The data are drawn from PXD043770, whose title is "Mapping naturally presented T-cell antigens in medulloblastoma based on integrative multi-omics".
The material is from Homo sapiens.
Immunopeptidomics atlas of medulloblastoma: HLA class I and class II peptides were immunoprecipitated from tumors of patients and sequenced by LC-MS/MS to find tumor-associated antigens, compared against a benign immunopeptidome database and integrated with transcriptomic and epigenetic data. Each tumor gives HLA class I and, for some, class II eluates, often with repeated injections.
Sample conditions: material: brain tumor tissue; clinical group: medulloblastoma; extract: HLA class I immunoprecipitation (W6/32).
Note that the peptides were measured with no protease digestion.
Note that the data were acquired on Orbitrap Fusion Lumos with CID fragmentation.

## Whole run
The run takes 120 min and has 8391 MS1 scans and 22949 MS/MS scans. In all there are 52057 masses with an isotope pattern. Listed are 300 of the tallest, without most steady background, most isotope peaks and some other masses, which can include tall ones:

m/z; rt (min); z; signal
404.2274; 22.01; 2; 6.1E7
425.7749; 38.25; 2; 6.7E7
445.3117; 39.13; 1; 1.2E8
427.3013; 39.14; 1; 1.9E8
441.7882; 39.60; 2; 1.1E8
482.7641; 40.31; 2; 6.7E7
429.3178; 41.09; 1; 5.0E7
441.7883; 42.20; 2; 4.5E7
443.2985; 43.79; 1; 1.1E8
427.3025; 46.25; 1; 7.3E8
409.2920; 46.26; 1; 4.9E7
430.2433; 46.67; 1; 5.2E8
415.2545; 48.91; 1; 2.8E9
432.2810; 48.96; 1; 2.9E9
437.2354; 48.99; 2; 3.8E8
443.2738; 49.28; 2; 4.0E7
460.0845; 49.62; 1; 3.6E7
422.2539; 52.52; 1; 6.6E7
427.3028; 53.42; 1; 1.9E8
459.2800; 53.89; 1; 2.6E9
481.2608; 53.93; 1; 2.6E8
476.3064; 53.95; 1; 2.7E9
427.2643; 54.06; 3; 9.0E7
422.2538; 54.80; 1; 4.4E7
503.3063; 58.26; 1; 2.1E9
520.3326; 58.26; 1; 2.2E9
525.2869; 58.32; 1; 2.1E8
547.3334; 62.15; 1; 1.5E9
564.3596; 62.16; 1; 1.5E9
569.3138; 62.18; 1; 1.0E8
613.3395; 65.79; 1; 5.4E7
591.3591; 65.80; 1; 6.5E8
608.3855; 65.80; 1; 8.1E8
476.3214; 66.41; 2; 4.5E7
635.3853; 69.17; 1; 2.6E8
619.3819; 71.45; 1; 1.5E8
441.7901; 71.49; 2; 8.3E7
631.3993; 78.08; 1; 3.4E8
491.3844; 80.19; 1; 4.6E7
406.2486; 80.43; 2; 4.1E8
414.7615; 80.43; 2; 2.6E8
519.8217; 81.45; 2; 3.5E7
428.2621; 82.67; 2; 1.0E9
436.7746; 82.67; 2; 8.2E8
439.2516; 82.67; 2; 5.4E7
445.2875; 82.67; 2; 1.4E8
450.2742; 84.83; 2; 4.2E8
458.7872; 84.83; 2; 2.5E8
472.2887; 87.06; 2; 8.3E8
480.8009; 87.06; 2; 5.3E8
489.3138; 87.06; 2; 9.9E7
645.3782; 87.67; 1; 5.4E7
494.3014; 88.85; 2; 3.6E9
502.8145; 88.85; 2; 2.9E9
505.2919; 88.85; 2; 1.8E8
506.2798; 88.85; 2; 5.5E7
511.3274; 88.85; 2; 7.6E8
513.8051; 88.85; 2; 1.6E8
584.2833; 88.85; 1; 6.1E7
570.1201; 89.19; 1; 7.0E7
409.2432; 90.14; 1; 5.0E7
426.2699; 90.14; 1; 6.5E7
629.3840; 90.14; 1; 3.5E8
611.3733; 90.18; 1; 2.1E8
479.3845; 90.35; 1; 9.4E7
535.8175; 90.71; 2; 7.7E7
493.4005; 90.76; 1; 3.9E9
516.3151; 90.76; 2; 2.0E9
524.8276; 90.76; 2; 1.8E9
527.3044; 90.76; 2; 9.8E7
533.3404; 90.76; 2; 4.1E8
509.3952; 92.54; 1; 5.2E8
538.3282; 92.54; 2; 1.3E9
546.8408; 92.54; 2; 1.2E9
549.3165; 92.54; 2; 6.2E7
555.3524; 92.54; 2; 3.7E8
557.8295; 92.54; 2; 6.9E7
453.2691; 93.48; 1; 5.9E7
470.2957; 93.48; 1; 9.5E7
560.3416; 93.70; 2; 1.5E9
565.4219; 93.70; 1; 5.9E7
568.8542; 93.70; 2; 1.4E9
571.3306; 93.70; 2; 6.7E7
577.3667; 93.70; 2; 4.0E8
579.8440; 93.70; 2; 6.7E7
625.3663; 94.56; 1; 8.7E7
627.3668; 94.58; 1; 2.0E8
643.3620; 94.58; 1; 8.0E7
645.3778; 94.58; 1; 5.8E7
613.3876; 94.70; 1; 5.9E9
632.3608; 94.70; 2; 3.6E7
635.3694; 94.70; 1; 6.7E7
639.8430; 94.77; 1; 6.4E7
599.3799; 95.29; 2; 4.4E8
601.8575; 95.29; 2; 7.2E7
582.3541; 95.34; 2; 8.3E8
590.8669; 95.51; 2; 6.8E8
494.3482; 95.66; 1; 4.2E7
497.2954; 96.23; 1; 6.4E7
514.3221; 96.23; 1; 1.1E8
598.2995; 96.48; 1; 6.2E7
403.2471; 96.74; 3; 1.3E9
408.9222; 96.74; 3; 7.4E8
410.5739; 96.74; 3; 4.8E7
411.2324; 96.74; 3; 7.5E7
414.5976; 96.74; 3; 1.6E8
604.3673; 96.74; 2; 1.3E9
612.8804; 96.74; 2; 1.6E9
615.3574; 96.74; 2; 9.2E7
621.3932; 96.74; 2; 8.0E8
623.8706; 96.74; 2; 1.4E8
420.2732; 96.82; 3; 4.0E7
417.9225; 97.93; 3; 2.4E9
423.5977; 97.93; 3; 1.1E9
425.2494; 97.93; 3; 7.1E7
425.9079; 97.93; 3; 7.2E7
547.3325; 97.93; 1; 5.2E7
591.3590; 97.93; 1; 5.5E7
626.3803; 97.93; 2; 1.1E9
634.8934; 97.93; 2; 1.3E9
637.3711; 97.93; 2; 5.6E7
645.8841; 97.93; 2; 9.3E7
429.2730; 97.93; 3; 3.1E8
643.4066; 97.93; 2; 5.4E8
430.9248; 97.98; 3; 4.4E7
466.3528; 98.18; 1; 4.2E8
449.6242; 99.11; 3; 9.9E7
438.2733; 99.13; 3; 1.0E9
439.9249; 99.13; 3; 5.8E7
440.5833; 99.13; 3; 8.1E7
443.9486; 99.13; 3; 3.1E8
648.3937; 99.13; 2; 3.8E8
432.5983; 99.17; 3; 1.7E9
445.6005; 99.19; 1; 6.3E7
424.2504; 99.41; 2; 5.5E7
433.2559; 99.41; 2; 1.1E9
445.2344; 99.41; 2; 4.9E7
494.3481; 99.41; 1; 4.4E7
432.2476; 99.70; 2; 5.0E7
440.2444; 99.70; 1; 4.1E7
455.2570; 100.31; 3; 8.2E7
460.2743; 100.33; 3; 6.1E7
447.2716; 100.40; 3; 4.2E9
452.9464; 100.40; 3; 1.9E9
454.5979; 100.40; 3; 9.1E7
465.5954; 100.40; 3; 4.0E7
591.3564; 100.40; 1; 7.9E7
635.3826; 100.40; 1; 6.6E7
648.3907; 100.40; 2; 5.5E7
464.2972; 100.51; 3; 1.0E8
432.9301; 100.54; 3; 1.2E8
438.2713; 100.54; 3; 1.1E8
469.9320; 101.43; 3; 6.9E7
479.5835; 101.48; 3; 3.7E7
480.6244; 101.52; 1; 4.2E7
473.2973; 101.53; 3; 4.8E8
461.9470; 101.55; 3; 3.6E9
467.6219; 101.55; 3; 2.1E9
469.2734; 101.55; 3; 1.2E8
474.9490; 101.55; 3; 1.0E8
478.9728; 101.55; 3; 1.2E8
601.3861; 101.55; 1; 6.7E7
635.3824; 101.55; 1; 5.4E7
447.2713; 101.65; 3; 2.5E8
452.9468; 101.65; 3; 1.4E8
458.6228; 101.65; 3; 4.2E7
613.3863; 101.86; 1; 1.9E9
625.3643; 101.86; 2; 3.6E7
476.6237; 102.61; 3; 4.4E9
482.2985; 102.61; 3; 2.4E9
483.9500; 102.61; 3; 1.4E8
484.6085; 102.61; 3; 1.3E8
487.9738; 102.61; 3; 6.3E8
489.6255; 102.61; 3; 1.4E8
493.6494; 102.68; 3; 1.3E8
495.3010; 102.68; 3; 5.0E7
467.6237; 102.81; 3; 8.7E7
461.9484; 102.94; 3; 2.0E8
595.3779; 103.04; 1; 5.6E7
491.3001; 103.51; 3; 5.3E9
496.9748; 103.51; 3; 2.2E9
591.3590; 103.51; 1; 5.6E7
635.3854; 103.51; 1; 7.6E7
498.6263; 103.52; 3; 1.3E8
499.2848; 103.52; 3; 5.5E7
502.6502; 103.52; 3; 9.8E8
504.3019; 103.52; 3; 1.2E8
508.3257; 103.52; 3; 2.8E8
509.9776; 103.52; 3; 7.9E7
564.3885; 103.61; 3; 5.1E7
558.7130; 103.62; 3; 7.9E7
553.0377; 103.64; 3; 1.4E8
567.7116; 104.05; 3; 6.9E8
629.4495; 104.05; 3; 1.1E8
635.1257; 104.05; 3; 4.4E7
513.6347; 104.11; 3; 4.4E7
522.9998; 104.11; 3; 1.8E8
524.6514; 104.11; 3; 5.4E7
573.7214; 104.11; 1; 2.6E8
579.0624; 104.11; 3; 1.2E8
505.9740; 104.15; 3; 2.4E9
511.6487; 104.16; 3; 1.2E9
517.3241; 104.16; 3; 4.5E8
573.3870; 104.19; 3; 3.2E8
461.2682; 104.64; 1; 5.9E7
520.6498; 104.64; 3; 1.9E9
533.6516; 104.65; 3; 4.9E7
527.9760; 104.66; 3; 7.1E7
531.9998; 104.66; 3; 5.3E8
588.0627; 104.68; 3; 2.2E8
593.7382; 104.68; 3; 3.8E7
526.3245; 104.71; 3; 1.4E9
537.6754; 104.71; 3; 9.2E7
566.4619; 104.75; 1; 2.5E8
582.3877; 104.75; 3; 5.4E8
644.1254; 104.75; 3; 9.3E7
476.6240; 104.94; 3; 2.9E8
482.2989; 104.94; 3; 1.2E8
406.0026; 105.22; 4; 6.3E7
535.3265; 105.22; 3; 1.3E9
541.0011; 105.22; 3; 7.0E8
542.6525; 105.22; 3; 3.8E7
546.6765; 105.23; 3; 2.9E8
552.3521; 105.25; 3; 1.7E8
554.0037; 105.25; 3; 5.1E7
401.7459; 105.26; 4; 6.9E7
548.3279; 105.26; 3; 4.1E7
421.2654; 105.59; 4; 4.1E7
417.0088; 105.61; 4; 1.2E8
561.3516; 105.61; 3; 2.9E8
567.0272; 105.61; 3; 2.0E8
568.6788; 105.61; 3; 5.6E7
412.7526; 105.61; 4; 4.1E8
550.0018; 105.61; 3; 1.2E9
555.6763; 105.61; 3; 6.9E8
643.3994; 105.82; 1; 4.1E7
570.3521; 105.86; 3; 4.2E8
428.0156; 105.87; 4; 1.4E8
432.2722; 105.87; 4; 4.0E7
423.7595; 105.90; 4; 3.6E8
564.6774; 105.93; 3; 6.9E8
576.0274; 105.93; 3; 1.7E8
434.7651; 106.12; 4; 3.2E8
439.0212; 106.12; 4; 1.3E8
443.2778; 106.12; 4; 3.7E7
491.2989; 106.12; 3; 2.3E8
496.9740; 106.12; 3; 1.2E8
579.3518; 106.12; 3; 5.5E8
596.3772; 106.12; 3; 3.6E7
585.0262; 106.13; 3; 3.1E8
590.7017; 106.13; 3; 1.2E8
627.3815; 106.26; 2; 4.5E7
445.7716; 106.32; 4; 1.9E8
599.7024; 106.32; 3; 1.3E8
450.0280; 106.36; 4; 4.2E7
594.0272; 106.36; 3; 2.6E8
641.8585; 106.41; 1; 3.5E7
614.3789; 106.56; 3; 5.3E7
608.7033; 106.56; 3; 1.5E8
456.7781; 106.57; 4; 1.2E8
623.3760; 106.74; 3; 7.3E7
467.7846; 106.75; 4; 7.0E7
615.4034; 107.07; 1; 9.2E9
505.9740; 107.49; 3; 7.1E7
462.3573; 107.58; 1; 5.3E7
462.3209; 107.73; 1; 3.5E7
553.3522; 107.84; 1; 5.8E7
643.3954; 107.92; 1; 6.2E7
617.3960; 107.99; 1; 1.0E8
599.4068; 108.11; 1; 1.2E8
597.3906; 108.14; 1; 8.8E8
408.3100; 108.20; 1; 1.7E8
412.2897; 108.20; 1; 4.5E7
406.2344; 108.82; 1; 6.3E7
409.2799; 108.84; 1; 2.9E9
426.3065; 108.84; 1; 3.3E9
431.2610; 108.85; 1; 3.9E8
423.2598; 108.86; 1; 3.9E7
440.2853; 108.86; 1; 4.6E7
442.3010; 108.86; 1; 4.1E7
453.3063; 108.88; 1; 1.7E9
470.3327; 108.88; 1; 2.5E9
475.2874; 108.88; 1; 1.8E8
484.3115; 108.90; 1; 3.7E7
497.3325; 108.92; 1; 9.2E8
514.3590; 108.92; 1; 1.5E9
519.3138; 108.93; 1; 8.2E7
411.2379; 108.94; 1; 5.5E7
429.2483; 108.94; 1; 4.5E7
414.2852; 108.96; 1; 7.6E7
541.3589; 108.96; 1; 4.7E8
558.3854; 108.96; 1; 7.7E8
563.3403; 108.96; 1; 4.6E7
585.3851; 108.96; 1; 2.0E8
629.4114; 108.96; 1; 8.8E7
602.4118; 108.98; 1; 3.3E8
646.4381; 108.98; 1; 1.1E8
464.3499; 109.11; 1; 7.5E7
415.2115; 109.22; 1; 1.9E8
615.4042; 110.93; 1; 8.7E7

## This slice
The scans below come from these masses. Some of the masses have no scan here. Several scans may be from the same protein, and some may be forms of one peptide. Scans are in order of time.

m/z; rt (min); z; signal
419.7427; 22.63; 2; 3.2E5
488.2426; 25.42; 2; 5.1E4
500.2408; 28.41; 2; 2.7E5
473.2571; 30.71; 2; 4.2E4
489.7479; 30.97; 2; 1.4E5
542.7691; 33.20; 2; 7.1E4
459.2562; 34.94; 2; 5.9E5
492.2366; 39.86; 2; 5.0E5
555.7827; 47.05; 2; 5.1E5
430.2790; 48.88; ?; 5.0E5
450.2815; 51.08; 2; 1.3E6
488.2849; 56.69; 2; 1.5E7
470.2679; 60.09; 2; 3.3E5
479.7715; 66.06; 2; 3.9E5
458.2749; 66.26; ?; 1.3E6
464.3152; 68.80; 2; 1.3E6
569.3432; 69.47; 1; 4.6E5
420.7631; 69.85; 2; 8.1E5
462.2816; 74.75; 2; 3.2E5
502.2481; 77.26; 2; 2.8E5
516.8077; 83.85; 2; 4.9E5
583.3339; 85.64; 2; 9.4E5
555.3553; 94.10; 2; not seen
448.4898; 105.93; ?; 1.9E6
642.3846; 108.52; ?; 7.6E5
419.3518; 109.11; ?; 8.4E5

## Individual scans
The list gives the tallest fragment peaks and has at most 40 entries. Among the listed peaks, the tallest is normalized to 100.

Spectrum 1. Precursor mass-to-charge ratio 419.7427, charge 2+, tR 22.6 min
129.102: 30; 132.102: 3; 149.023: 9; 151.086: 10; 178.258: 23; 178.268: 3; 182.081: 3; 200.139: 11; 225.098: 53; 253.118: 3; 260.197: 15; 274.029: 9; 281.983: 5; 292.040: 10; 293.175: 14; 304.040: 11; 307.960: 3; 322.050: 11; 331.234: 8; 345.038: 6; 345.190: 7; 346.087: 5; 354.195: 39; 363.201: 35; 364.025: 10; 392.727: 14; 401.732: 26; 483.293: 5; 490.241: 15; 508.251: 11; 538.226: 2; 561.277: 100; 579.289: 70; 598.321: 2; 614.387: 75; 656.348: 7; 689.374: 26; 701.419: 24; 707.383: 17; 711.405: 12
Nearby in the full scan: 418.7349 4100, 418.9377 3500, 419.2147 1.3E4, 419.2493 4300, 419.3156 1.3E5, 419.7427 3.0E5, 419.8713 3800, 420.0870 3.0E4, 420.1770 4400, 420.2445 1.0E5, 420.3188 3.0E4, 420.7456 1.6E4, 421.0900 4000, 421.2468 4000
Ions assigned: 132.102 is y1; 200.139 is internal-AK; 225.098 is b2; 260.197 is y2; 331.234 is y3; 345.190 is b7-H2O++; 354.195 is b7++; 483.293 is internal-PSVAK; 490.241 is b5-H2O; 508.251 is b5; 561.277 is b6-H2O; 579.289 is b6; 614.387 is y6; 689.374 is b7-H2O; 701.419 is y7; 707.383 is b7
Peptide call: HSPSVAKI
Posterior probability: 0.99

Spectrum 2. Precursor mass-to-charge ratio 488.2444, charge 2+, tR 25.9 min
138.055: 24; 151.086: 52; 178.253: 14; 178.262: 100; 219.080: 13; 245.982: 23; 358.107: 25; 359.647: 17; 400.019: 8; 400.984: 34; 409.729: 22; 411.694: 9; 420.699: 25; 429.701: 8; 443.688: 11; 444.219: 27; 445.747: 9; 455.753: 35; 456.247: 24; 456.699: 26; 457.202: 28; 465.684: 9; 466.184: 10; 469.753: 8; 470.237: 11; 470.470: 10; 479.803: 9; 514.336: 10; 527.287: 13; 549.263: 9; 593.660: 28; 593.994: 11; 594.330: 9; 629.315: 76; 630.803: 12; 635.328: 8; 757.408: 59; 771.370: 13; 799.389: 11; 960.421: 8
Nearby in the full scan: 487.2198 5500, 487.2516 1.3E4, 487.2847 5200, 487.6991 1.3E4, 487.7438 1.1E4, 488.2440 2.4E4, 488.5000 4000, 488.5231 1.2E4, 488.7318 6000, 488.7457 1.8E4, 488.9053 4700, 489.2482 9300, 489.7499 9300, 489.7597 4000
Ions assigned: 219.080 is b2; 420.699 is b8-H2O++; 429.701 is b8++; 456.247 is precursor-CH4SO++; 629.315 is y6; 757.408 is y7; 771.370 is b7
Peptide call: AM(+15.99)KPPETSV
Posterior probability: 0.99

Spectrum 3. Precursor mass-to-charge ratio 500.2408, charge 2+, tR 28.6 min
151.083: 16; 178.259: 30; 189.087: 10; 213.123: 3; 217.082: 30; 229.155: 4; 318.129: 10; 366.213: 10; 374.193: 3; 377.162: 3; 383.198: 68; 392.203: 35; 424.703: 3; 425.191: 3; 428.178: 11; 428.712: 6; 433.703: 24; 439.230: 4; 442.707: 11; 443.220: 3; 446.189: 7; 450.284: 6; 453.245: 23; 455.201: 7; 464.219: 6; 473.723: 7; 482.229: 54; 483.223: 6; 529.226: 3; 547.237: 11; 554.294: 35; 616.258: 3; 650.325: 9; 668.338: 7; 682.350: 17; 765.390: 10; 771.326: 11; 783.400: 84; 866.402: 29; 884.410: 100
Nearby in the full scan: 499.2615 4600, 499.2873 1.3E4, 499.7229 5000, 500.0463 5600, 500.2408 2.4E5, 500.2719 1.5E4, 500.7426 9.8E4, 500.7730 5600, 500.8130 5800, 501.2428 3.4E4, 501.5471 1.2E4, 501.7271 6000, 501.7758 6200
Ions assigned: 189.087 is a2; 217.082 is b2; 229.155 is y2; 318.129 is b3; 366.213 is y3; 377.162 is b7-H2O++; 383.198 is y7-H2O++; 392.203 is y7++; 428.178 is b4-H2O; 433.703 is b8-H2O++; 439.230 is internal-TSHL; 442.707 is b8++; 446.189 is b4; 453.245 is y4; 529.226 is b5-H2O; 547.237 is b5; 554.294 is y5; 616.258 is b6-H2O; 682.350 is y6; 765.390 is y7-H2O; 771.326 is b7; 783.400 is y7; 866.402 is b8-H2O; 884.410 is b8
Peptide call: SETQTSHLP
Posterior probability: 0.99

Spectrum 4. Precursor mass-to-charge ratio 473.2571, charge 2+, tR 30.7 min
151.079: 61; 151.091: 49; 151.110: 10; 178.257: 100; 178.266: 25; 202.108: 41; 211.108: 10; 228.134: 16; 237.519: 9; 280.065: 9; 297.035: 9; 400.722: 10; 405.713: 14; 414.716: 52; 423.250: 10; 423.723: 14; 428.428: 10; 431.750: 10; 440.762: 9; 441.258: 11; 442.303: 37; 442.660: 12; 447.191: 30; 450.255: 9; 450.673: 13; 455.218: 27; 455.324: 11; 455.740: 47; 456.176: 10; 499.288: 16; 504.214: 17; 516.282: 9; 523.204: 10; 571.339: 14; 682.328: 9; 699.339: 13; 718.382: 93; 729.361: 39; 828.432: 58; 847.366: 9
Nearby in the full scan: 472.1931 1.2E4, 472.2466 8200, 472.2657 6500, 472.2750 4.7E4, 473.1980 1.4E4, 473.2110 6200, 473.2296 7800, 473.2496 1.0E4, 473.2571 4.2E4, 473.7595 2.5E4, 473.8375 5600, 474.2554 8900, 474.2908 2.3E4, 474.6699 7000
Ions assigned: 211.108 is b2-NH3; 228.134 is b2; 405.713 is b7-H2O++; 414.716 is b7++; 423.723 is y7++; 441.258 is precursor-CH4SO++; 442.303 is y4; 504.214 is b4; 571.339 is y5; 718.382 is y6; 729.361 is b6; 828.432 is b7
Peptide call: VQM(+15.99)EPKVV
Posterior probability: 0.99

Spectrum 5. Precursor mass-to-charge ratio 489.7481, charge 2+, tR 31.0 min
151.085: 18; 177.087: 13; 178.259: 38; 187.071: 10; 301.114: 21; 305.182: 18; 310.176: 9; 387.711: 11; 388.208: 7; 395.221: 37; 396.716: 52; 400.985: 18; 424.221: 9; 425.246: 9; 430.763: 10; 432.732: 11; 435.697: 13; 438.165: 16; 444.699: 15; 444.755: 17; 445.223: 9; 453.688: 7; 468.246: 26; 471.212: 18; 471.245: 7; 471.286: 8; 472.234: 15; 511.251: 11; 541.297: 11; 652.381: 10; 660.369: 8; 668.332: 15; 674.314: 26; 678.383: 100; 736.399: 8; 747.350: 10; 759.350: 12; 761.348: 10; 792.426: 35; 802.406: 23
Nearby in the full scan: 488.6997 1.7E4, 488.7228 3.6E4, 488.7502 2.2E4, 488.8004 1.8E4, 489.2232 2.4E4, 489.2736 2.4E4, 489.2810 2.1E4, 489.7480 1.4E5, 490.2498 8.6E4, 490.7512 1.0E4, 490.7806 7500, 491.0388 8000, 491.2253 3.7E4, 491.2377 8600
Ions assigned: 177.087 is y2; 187.071 is b2; 301.114 is b3; 305.182 is y3; 387.711 is y7-H2O++; 396.716 is y7++; 445.223 is b8++; 468.246 is y4; 511.251 is b5; 660.369 is y6-H2O; 674.314 is b6; 678.383 is y6; 792.426 is y7; 802.406 is b7
Peptide call: GENPIYKSA
Posterior probability: 0.99

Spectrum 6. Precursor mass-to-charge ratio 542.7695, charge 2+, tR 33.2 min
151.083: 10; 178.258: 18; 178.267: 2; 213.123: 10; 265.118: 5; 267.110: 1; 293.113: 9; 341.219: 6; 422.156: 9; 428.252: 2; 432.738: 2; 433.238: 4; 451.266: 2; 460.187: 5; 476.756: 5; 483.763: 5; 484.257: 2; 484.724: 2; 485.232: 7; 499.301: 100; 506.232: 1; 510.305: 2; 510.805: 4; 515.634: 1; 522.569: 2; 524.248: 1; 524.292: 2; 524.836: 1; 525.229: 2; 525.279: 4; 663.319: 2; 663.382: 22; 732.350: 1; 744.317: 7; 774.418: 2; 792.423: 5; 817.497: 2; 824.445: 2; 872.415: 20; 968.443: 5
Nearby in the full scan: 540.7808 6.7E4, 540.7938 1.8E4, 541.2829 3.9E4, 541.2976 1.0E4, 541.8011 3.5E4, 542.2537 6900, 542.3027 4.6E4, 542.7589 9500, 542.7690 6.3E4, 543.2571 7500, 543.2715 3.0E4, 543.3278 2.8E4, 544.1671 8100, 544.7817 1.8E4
Ions assigned: 213.123 is y2; 265.118 is a2; 293.113 is b2; 341.219 is y3; 422.156 is b3; 451.266 is y4-H2O; 485.232 is b8++; 663.382 is y6; 744.317 is b6; 774.418 is y7-H2O; 792.423 is y7; 872.415 is b7
Peptide call: YEEPPQKPP
Posterior probability: 0.99

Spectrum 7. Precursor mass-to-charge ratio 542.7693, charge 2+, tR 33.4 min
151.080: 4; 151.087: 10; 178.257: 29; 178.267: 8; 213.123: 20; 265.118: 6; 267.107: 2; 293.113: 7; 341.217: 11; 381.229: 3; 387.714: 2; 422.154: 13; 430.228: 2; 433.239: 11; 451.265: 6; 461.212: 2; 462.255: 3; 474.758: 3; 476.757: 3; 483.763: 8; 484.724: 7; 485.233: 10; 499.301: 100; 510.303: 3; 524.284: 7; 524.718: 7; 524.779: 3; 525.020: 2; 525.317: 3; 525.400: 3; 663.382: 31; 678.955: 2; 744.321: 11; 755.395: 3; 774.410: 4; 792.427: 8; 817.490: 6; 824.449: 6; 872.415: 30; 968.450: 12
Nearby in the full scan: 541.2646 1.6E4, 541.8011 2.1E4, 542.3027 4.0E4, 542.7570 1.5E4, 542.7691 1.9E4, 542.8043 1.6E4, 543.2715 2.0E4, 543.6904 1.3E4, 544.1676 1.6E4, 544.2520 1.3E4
Same precursor as scan 6 and at about the same time. The peaks in common include scan 6's b3, b6, b7, b8++, y2, y3, y6 and y7.
Ions assigned: 213.123 is y2; 265.118 is a2; 293.113 is b2; 341.217 is y3; 387.714 is y7-H2O++; 422.154 is b3; 451.265 is y4-H2O; 485.233 is b8++; 663.382 is y6; 744.321 is b6; 774.410 is y7-H2O; 792.427 is y7; 872.415 is b7
Peptide call: YEEPPQKPP
Posterior probability: 0.99

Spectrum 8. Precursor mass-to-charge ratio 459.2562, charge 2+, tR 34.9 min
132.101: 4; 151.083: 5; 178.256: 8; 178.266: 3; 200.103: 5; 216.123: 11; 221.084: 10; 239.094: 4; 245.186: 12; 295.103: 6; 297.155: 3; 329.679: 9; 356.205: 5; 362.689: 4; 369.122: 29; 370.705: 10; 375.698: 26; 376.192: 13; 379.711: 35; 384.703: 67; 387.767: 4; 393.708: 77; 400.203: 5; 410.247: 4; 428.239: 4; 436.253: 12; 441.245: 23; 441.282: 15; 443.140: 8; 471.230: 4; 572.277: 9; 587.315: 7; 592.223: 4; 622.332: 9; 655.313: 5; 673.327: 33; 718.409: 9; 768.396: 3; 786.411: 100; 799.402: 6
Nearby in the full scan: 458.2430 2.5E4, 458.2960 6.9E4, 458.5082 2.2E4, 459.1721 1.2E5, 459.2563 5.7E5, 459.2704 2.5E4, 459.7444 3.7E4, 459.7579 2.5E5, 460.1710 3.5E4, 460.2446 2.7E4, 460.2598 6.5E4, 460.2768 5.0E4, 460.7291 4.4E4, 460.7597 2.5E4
Ions assigned: 132.101 is y1; 200.103 is b2; 245.186 is y2; 356.205 is b3; 384.703 is b7-H2O++; 393.708 is b7++; 471.230 is b4; 572.277 is b5; 655.313 is b6-H2O; 673.327 is b6; 718.409 is y6; 768.396 is b7-H2O; 786.411 is b7
Peptide call: AQRDTTLI
Posterior probability: 0.99

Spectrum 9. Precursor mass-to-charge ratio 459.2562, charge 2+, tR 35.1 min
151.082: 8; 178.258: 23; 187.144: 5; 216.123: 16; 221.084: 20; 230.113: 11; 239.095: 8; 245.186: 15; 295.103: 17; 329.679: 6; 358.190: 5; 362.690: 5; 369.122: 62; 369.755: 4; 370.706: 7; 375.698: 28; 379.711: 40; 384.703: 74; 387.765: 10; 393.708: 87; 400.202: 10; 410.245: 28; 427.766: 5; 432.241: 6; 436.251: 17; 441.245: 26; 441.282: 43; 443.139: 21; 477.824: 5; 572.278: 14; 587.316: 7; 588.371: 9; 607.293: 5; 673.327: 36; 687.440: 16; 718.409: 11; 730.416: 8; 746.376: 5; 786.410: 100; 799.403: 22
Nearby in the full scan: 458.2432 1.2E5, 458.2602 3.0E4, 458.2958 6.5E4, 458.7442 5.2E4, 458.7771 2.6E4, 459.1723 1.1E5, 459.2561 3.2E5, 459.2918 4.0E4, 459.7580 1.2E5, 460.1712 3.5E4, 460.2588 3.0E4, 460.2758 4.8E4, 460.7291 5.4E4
Same precursor as scan 8 and at about the same time. Recurring here: scan 8's b5, b6, b7, b7++, y2 and y6.
Ions assigned: 245.186 is y2; 384.703 is b7-H2O++; 393.708 is b7++; 572.278 is b5; 673.327 is b6; 718.409 is y6; 786.410 is b7
Peptide call: AQRDTTLI
Posterior probability: 0.80
Competing matches: RENATTLL - 0.20

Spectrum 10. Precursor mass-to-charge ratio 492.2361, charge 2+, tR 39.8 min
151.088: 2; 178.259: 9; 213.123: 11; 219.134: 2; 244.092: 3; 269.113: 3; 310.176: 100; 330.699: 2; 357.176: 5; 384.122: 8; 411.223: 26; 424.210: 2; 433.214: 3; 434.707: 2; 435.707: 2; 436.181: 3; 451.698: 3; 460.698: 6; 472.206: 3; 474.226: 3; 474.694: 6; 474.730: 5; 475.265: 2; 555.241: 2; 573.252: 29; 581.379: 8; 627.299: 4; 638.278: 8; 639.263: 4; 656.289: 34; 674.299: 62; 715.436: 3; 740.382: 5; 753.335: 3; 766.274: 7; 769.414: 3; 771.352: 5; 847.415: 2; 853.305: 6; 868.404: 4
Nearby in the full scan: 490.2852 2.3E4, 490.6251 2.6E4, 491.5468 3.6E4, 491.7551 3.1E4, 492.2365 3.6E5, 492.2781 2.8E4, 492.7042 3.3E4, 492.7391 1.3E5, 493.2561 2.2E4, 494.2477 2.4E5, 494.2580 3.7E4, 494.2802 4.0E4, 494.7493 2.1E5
Ions assigned: 213.123 is y2; 244.092 is b2; 310.176 is y3; 357.176 is b3; 411.223 is y4; 472.206 is b4; 555.241 is b5-H2O; 573.252 is b5; 627.299 is y6; 656.289 is b6-H2O; 674.299 is b6; 740.382 is y7; 753.335 is b7-H2O; 771.352 is b7; 868.404 is b8
Peptide call: NEIDTTPPP
Posterior probability: 0.99

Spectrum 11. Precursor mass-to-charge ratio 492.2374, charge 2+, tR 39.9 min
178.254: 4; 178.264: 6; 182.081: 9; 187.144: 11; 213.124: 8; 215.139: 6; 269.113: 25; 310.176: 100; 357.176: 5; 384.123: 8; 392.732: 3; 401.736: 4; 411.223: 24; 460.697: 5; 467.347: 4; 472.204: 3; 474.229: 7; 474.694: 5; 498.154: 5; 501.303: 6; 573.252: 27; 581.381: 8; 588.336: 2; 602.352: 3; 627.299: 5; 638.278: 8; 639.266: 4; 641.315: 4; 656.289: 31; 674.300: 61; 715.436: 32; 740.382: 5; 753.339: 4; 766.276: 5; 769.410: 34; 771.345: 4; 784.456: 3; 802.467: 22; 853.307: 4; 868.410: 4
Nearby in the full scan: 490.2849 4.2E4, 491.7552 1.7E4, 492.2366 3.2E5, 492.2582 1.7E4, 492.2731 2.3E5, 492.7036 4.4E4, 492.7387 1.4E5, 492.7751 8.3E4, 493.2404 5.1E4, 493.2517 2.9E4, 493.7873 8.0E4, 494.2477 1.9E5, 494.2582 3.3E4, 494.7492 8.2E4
The same precursor as scan 10 and at about the same time. Shared peaks include that scan's b6, b7, b8, y2, y3, y4, y6 and y7.
Ions assigned: 213.124 is y2; 310.176 is y3; 357.176 is b3; 411.223 is y4; 472.204 is b4; 573.252 is b5; 627.299 is y6; 656.289 is b6-H2O; 674.300 is b6; 740.382 is y7; 753.339 is b7-H2O; 771.345 is b7; 868.410 is b8
Peptide call: NEIDTTPPP
Posterior probability: 0.99
Probably co-isolated: TIKSATISY [z=2] - 182.081 is y1; 215.139 is b2; 269.113 is y2; 501.303 is b5; 602.352 is b6; 641.315 is y6; 715.436 is b7; 769.410 is y7; 802.467 is b8

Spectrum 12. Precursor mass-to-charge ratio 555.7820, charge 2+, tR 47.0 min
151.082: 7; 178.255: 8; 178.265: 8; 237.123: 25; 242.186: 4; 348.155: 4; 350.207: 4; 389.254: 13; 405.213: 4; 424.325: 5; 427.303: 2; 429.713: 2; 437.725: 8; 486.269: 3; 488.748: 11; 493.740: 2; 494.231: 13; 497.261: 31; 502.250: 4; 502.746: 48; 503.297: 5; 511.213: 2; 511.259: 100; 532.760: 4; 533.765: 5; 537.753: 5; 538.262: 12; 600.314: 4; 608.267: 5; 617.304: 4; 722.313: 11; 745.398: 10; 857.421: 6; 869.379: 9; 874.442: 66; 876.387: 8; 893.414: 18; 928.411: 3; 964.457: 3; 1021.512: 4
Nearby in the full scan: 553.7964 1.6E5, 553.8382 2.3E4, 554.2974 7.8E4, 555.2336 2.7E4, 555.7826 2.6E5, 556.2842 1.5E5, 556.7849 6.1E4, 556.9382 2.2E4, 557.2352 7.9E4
Ions assigned: 237.123 is y2; 242.186 is b2; 348.155 is y3-H2O; 389.254 is b3; 437.725 is b7++; 486.269 is b4-NH3; 502.250 is b8-H2O++; 502.746 is b8-NH3++; 503.297 is b4; 511.259 is b8++; 600.314 is b5-NH3; 608.267 is y5; 722.313 is y6; 745.398 is b6; 857.421 is b7-NH3; 869.379 is y7; 874.442 is b7; 964.457 is y8-H2O; 1021.512 is b8
Peptide call: KIFNNQEFA
Posterior probability: 0.99

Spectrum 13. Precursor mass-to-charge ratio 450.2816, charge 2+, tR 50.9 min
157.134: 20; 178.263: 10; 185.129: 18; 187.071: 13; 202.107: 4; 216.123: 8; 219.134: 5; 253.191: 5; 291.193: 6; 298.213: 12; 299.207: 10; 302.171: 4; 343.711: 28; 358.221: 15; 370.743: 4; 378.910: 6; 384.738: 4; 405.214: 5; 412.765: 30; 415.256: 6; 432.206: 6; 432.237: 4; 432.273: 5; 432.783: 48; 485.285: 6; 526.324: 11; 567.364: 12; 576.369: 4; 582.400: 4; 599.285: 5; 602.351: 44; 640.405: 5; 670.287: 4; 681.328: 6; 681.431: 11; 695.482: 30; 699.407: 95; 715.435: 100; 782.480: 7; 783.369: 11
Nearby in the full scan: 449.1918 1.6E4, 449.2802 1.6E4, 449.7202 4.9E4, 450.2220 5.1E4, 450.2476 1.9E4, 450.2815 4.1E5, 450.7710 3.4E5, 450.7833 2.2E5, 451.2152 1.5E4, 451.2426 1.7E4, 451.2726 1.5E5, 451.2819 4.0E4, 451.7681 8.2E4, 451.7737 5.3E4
Ions assigned: 157.134 is a2; 185.129 is b2; 187.071 is y2-H2O; 298.213 is b3; 299.207 is internal-LGK; 358.221 is y7++; 412.765 is b8++; 582.400 is b6; 602.351 is y6; 695.482 is b7; 715.435 is y7
Peptide call: ALLGKVIEG
Posterior probability: 0.99

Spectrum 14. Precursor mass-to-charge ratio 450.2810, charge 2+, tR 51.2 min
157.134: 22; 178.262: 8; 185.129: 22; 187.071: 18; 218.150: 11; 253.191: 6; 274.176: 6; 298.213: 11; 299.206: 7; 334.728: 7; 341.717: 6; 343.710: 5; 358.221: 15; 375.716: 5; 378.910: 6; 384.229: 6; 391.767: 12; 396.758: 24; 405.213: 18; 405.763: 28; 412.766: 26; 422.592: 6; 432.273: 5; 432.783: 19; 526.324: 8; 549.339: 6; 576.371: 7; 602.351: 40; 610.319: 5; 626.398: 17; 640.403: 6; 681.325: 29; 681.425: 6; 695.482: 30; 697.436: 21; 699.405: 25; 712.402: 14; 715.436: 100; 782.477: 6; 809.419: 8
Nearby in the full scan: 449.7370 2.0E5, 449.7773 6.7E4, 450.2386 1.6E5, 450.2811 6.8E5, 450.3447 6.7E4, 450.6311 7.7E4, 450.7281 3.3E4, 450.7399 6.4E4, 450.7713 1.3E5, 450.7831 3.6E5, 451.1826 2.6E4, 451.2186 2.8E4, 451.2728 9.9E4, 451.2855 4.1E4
Same precursor as scan 13 and at about the same time. The peaks in common include scan 13's b2, b3, b7, b8++, y6, y7 and y7++.
Ions assigned: 157.134 is a2; 185.129 is b2; 187.071 is y2-H2O; 298.213 is b3; 299.206 is internal-LGK; 358.221 is y7++; 412.766 is b8++; 602.351 is y6; 695.482 is b7; 715.436 is y7
Peptide call: ALLGKVIEG
Posterior probability: 0.99

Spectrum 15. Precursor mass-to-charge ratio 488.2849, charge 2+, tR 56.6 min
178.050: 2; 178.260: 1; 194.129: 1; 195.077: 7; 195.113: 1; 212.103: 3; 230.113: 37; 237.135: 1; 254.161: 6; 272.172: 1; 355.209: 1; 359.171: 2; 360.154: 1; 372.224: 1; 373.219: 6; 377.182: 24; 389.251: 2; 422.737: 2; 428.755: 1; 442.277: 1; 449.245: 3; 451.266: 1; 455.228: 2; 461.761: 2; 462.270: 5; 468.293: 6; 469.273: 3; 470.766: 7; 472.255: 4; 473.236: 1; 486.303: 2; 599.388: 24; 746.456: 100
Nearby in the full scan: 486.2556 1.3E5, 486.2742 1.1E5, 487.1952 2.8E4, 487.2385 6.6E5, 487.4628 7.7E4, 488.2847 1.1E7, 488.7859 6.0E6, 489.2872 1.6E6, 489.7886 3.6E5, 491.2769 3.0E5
Ions assigned: 212.103 is b2-H2O; 230.113 is b2; 254.161 is internal-PR; 355.209 is internal-PRT; 359.171 is b3-H2O; 360.154 is b3-NH3; 372.224 is y3-NH3; 377.182 is b3; 389.251 is y3; 422.737 is b7++; 428.755 is y7-H2O++; 468.293 is y4-H2O; 469.273 is y4-NH3; 472.255 is b4-H2O; 473.236 is b4-NH3; 486.303 is y4; 599.388 is y5; 746.456 is y6
Peptide call: TQFLPRTI
Posterior probability: 0.99

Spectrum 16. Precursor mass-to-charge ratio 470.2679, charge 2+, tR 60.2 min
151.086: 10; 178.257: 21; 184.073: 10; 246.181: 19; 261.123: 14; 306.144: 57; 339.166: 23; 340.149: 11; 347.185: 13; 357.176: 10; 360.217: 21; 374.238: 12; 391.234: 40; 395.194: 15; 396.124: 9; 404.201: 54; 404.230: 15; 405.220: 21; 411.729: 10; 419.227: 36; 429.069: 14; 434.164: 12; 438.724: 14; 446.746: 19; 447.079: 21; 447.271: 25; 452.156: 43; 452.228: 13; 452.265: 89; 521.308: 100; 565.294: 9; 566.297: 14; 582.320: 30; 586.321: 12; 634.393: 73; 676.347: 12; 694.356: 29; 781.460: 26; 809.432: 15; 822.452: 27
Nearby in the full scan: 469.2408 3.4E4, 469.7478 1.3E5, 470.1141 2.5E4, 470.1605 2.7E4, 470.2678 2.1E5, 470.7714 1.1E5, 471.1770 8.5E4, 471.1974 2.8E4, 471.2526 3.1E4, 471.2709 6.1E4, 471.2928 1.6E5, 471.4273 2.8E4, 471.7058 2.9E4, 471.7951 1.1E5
Ions assigned: 246.181 is y2; 306.144 is b3; 374.238 is y3; 391.234 is y6++; 404.230 is internal-FQK; 411.729 is b7++; 419.227 is b4; 521.308 is y4; 566.297 is b5; 634.393 is y5; 676.347 is b6-H2O; 694.356 is b6; 781.460 is y6; 822.452 is b7
Peptide call: TGFIFQKV
Posterior probability: 0.99

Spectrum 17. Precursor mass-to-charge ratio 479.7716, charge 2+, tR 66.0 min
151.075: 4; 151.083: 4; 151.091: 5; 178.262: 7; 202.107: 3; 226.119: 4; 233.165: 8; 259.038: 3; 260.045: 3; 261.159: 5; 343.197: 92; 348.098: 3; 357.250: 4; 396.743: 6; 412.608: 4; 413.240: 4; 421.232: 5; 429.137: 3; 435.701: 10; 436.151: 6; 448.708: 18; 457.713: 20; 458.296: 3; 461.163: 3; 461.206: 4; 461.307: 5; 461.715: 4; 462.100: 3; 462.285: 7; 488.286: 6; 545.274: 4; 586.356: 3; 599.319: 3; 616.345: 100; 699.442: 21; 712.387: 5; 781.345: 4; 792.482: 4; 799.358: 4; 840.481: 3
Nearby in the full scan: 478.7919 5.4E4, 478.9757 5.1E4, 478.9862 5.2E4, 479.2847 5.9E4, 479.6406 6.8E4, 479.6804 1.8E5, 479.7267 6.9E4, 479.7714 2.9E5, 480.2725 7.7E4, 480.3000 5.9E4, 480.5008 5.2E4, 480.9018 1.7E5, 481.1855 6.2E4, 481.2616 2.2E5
Ions assigned: 226.119 is internal-QP; 343.197 is y3; 488.286 is b4; 599.319 is b5-NH3; 616.345 is b5
Peptide call: FQVLQPQV
Posterior probability: 0.85
Competing matches: other - 0.15

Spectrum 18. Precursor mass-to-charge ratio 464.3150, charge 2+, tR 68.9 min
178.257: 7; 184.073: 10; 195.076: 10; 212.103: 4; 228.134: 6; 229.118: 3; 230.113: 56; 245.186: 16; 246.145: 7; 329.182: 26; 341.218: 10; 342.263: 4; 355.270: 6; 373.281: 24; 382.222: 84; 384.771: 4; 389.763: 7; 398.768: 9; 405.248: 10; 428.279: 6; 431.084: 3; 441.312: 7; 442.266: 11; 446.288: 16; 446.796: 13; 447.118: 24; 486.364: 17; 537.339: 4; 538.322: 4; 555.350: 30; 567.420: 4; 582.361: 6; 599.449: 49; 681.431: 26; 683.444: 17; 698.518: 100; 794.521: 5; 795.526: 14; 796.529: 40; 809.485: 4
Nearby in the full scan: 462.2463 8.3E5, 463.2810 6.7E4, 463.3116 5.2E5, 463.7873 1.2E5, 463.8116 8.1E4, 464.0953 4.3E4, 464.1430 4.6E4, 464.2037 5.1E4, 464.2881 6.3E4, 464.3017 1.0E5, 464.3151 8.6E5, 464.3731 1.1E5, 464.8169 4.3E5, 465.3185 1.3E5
Ions assigned: 212.103 is b2-H2O; 228.134 is internal-QV; 230.113 is b2; 245.186 is y2; 329.182 is b3; 341.218 is internal-QVL; 355.270 is y3-H2O; 373.281 is y3; 389.763 is b7-H2O++; 398.768 is b7++; 442.266 is b4; 486.364 is y4; 537.339 is b5-H2O; 538.322 is b5-NH3; 555.350 is b5; 599.449 is y5; 683.444 is b6; 698.518 is y6; 796.529 is b7
Peptide call: TQVLIKLI
Posterior probability: 0.99

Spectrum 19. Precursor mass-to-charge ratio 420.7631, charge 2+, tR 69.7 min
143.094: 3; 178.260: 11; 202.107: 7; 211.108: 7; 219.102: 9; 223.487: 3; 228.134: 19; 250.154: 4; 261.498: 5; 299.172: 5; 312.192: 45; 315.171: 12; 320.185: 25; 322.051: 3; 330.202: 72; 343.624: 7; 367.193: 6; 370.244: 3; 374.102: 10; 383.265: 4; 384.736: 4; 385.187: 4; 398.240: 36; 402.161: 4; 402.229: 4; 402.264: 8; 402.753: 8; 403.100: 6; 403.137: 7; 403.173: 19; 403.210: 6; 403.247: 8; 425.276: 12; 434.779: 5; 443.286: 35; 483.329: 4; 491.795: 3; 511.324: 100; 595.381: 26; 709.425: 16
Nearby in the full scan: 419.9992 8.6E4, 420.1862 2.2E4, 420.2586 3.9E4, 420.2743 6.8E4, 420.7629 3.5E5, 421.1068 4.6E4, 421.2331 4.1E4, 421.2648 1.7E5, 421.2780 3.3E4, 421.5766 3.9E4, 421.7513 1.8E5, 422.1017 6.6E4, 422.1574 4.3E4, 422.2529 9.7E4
Ions assigned: 211.108 is b2-NH3; 228.134 is b2; 299.172 is b3; 312.192 is y3-H2O; 330.202 is y3; 370.244 is a4; 398.240 is b4; 425.276 is y4-H2O; 443.286 is y4; 483.329 is a5; 511.324 is b5; 595.381 is y6-H2O; 709.425 is b7
Peptide call: VQAVIPTI
Posterior probability: 0.99

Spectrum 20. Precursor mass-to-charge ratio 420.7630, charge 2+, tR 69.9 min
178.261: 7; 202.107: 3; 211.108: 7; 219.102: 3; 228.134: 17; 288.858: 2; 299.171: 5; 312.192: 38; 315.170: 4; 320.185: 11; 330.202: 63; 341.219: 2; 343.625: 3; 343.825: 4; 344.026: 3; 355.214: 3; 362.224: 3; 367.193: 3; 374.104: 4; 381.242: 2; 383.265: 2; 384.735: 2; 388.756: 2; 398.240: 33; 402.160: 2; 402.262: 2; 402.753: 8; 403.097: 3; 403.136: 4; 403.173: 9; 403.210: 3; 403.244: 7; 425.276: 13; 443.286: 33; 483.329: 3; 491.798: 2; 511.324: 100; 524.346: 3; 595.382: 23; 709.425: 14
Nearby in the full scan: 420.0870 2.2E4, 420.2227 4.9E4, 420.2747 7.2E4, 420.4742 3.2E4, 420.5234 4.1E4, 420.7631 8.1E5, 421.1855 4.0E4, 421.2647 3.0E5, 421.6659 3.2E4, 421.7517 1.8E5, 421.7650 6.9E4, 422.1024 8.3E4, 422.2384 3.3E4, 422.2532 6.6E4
The same precursor as scan 19 and at about the same time. Shared peaks include that scan's b2, b3, b4, b5, b7, y3 and y4.
Ions assigned: 211.108 is b2-NH3; 228.134 is b2; 299.171 is b3; 312.192 is y3-H2O; 330.202 is y3; 398.240 is b4; 425.276 is y4-H2O; 443.286 is y4; 483.329 is a5; 511.324 is b5; 524.346 is y5-H2O; 595.382 is y6-H2O; 709.425 is b7
Peptide call: VQAVIPTI
Posterior probability: 0.99

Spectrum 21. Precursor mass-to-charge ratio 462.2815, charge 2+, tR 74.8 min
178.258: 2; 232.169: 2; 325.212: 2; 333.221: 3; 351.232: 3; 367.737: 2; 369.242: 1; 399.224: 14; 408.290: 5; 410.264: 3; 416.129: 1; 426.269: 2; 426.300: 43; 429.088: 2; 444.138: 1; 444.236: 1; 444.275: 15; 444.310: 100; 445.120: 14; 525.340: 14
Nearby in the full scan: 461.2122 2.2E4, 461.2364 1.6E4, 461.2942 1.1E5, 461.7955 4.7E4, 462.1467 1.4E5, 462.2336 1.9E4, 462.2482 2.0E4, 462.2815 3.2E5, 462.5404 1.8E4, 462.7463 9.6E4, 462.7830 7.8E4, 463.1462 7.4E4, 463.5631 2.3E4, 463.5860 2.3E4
Ions assigned: no assignments
Peptide call: unidentified

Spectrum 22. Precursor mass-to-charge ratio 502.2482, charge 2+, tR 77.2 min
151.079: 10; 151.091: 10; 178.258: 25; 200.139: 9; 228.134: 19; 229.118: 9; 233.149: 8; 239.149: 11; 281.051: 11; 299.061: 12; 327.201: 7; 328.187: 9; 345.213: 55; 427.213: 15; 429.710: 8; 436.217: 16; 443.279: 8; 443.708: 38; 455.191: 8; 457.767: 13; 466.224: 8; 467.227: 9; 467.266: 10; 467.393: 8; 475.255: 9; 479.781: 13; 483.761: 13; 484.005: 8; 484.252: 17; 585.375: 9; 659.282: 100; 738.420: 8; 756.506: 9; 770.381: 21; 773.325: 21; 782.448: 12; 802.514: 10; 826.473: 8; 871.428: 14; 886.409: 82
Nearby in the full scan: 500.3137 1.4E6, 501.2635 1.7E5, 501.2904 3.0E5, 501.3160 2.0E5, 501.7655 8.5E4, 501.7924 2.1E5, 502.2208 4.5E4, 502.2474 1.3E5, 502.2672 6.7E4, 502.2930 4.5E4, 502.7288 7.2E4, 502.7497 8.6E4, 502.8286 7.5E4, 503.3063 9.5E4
Ions assigned: 200.139 is internal-NL-CO; 228.134 is internal-NL; 327.201 is y3-H2O; 328.187 is y3-NH3; 345.213 is y3; 455.191 is b3; 475.255 is y4-NH3; 659.282 is b5; 773.325 is b6; 886.409 is b7
Peptide call: YQYGFNLV
Posterior probability: 0.98

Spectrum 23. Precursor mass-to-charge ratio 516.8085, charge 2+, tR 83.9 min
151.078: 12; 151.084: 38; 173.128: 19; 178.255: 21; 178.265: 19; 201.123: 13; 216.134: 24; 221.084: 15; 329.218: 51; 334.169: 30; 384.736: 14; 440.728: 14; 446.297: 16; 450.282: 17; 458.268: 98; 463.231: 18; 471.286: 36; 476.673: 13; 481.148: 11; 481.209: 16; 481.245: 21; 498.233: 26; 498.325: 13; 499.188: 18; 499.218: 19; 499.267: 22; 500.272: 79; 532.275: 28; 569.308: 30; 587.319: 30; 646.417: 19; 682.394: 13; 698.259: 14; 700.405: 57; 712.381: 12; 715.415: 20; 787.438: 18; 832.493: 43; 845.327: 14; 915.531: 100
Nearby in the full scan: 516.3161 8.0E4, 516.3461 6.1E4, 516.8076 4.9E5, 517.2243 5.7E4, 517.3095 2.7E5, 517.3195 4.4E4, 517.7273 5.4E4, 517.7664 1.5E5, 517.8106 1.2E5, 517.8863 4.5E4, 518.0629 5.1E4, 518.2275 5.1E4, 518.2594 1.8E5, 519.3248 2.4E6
Ions assigned: 173.128 is a2; 201.123 is b2; 216.134 is internal-SK; 329.218 is internal-ISK; 446.297 is y4; 458.268 is b8++; 569.308 is b5-H2O; 587.319 is b5; 646.417 is y6; 682.394 is b6-H2O; 700.405 is b6; 787.438 is b7; 832.493 is y7; 915.531 is b8
Peptide call: SLWSIISKV
Posterior probability: 0.99

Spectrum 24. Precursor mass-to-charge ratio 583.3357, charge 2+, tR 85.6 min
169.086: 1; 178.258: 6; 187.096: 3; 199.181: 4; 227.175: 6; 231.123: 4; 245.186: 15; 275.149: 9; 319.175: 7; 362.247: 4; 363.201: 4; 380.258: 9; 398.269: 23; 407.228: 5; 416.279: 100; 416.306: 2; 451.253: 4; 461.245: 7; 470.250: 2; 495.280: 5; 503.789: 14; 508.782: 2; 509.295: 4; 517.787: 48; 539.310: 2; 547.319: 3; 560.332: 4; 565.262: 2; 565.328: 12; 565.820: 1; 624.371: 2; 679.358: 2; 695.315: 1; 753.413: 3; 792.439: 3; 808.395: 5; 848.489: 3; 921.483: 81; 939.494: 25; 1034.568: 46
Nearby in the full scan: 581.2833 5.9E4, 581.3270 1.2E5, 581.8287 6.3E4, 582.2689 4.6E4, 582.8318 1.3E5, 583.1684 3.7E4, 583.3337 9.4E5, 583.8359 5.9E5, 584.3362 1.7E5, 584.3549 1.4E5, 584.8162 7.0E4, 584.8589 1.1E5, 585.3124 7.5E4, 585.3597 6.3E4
Ions assigned: 199.181 is a2; 227.175 is b2; 245.186 is y2; 461.245 is b7++; 470.250 is y7++; 508.782 is b8-H2O++; 517.787 is b8++; 624.371 is y5; 679.358 is b5; 753.413 is y6; 792.439 is b6; 921.483 is b7; 939.494 is y7; 1034.568 is b8
Peptide call: ILWEHLEIL
Posterior probability: 0.99

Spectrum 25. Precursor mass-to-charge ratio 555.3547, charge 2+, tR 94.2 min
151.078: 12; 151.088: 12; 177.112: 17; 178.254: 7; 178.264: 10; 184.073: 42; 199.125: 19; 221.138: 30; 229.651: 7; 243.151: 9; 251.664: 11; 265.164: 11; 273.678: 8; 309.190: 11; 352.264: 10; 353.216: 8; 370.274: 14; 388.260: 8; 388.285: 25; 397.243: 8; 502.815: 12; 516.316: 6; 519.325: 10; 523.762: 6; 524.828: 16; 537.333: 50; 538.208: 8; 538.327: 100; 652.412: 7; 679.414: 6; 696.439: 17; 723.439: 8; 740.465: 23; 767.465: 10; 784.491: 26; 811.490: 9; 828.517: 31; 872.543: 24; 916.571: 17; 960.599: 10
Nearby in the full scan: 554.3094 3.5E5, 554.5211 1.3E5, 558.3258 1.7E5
Ions assigned: no assignments
Peptide call: no peptide assigned

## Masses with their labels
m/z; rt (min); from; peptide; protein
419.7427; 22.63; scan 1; HSPSVAKI; SETX
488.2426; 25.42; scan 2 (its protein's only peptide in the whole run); AM(+15.99)KPPETSV; SNAP91 (rests on one peptide)
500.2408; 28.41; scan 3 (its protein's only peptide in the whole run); SETQTSHLP; ACIN1 (rests on one peptide)
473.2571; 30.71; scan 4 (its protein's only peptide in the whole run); VQM(+15.99)EPKVV; EIF2S1 (rests on one peptide)
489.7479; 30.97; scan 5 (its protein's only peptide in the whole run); GENPIYKSA; ITGB1 (rests on one peptide)
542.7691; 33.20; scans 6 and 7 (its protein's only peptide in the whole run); YEEPPQKPP; ANKS1A (rests on one peptide)
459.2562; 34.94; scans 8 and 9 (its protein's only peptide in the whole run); AQRDTTLI; AMOTL2 (rests on one peptide)
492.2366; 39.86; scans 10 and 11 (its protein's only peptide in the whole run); NEIDTTPPP; SETDB1 (rests on one peptide)
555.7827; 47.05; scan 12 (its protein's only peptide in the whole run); KIFNNQEFA; SMAD1 (or a close relative) (rests on one peptide)
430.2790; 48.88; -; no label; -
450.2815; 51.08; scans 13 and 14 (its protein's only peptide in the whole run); ALLGKVIEG; TMEM132C (rests on one peptide)
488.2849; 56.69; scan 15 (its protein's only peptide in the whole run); TQFLPRTI; PDZD11 (rests on one peptide)
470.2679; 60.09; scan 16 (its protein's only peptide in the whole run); TGFIFQKV; FUNDC2 (rests on one peptide)
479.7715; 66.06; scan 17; FQVLQPQV; SREBF2
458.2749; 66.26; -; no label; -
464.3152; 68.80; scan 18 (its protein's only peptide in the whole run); TQVLIKLI; COPS2 (rests on one peptide)
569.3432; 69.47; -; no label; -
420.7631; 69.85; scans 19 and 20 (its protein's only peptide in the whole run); VQAVIPTI; ATG3 (rests on one peptide)
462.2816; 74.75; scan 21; no label; -
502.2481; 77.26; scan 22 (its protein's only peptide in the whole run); YQYGFNLV; FMNL3 (rests on one peptide)
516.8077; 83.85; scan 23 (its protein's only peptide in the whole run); SLWSIISKV; VMP1 (rests on one peptide)
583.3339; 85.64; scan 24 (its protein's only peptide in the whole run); ILWEHLEIL; ETS1 (rests on one peptide)
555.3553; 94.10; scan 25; no label; -
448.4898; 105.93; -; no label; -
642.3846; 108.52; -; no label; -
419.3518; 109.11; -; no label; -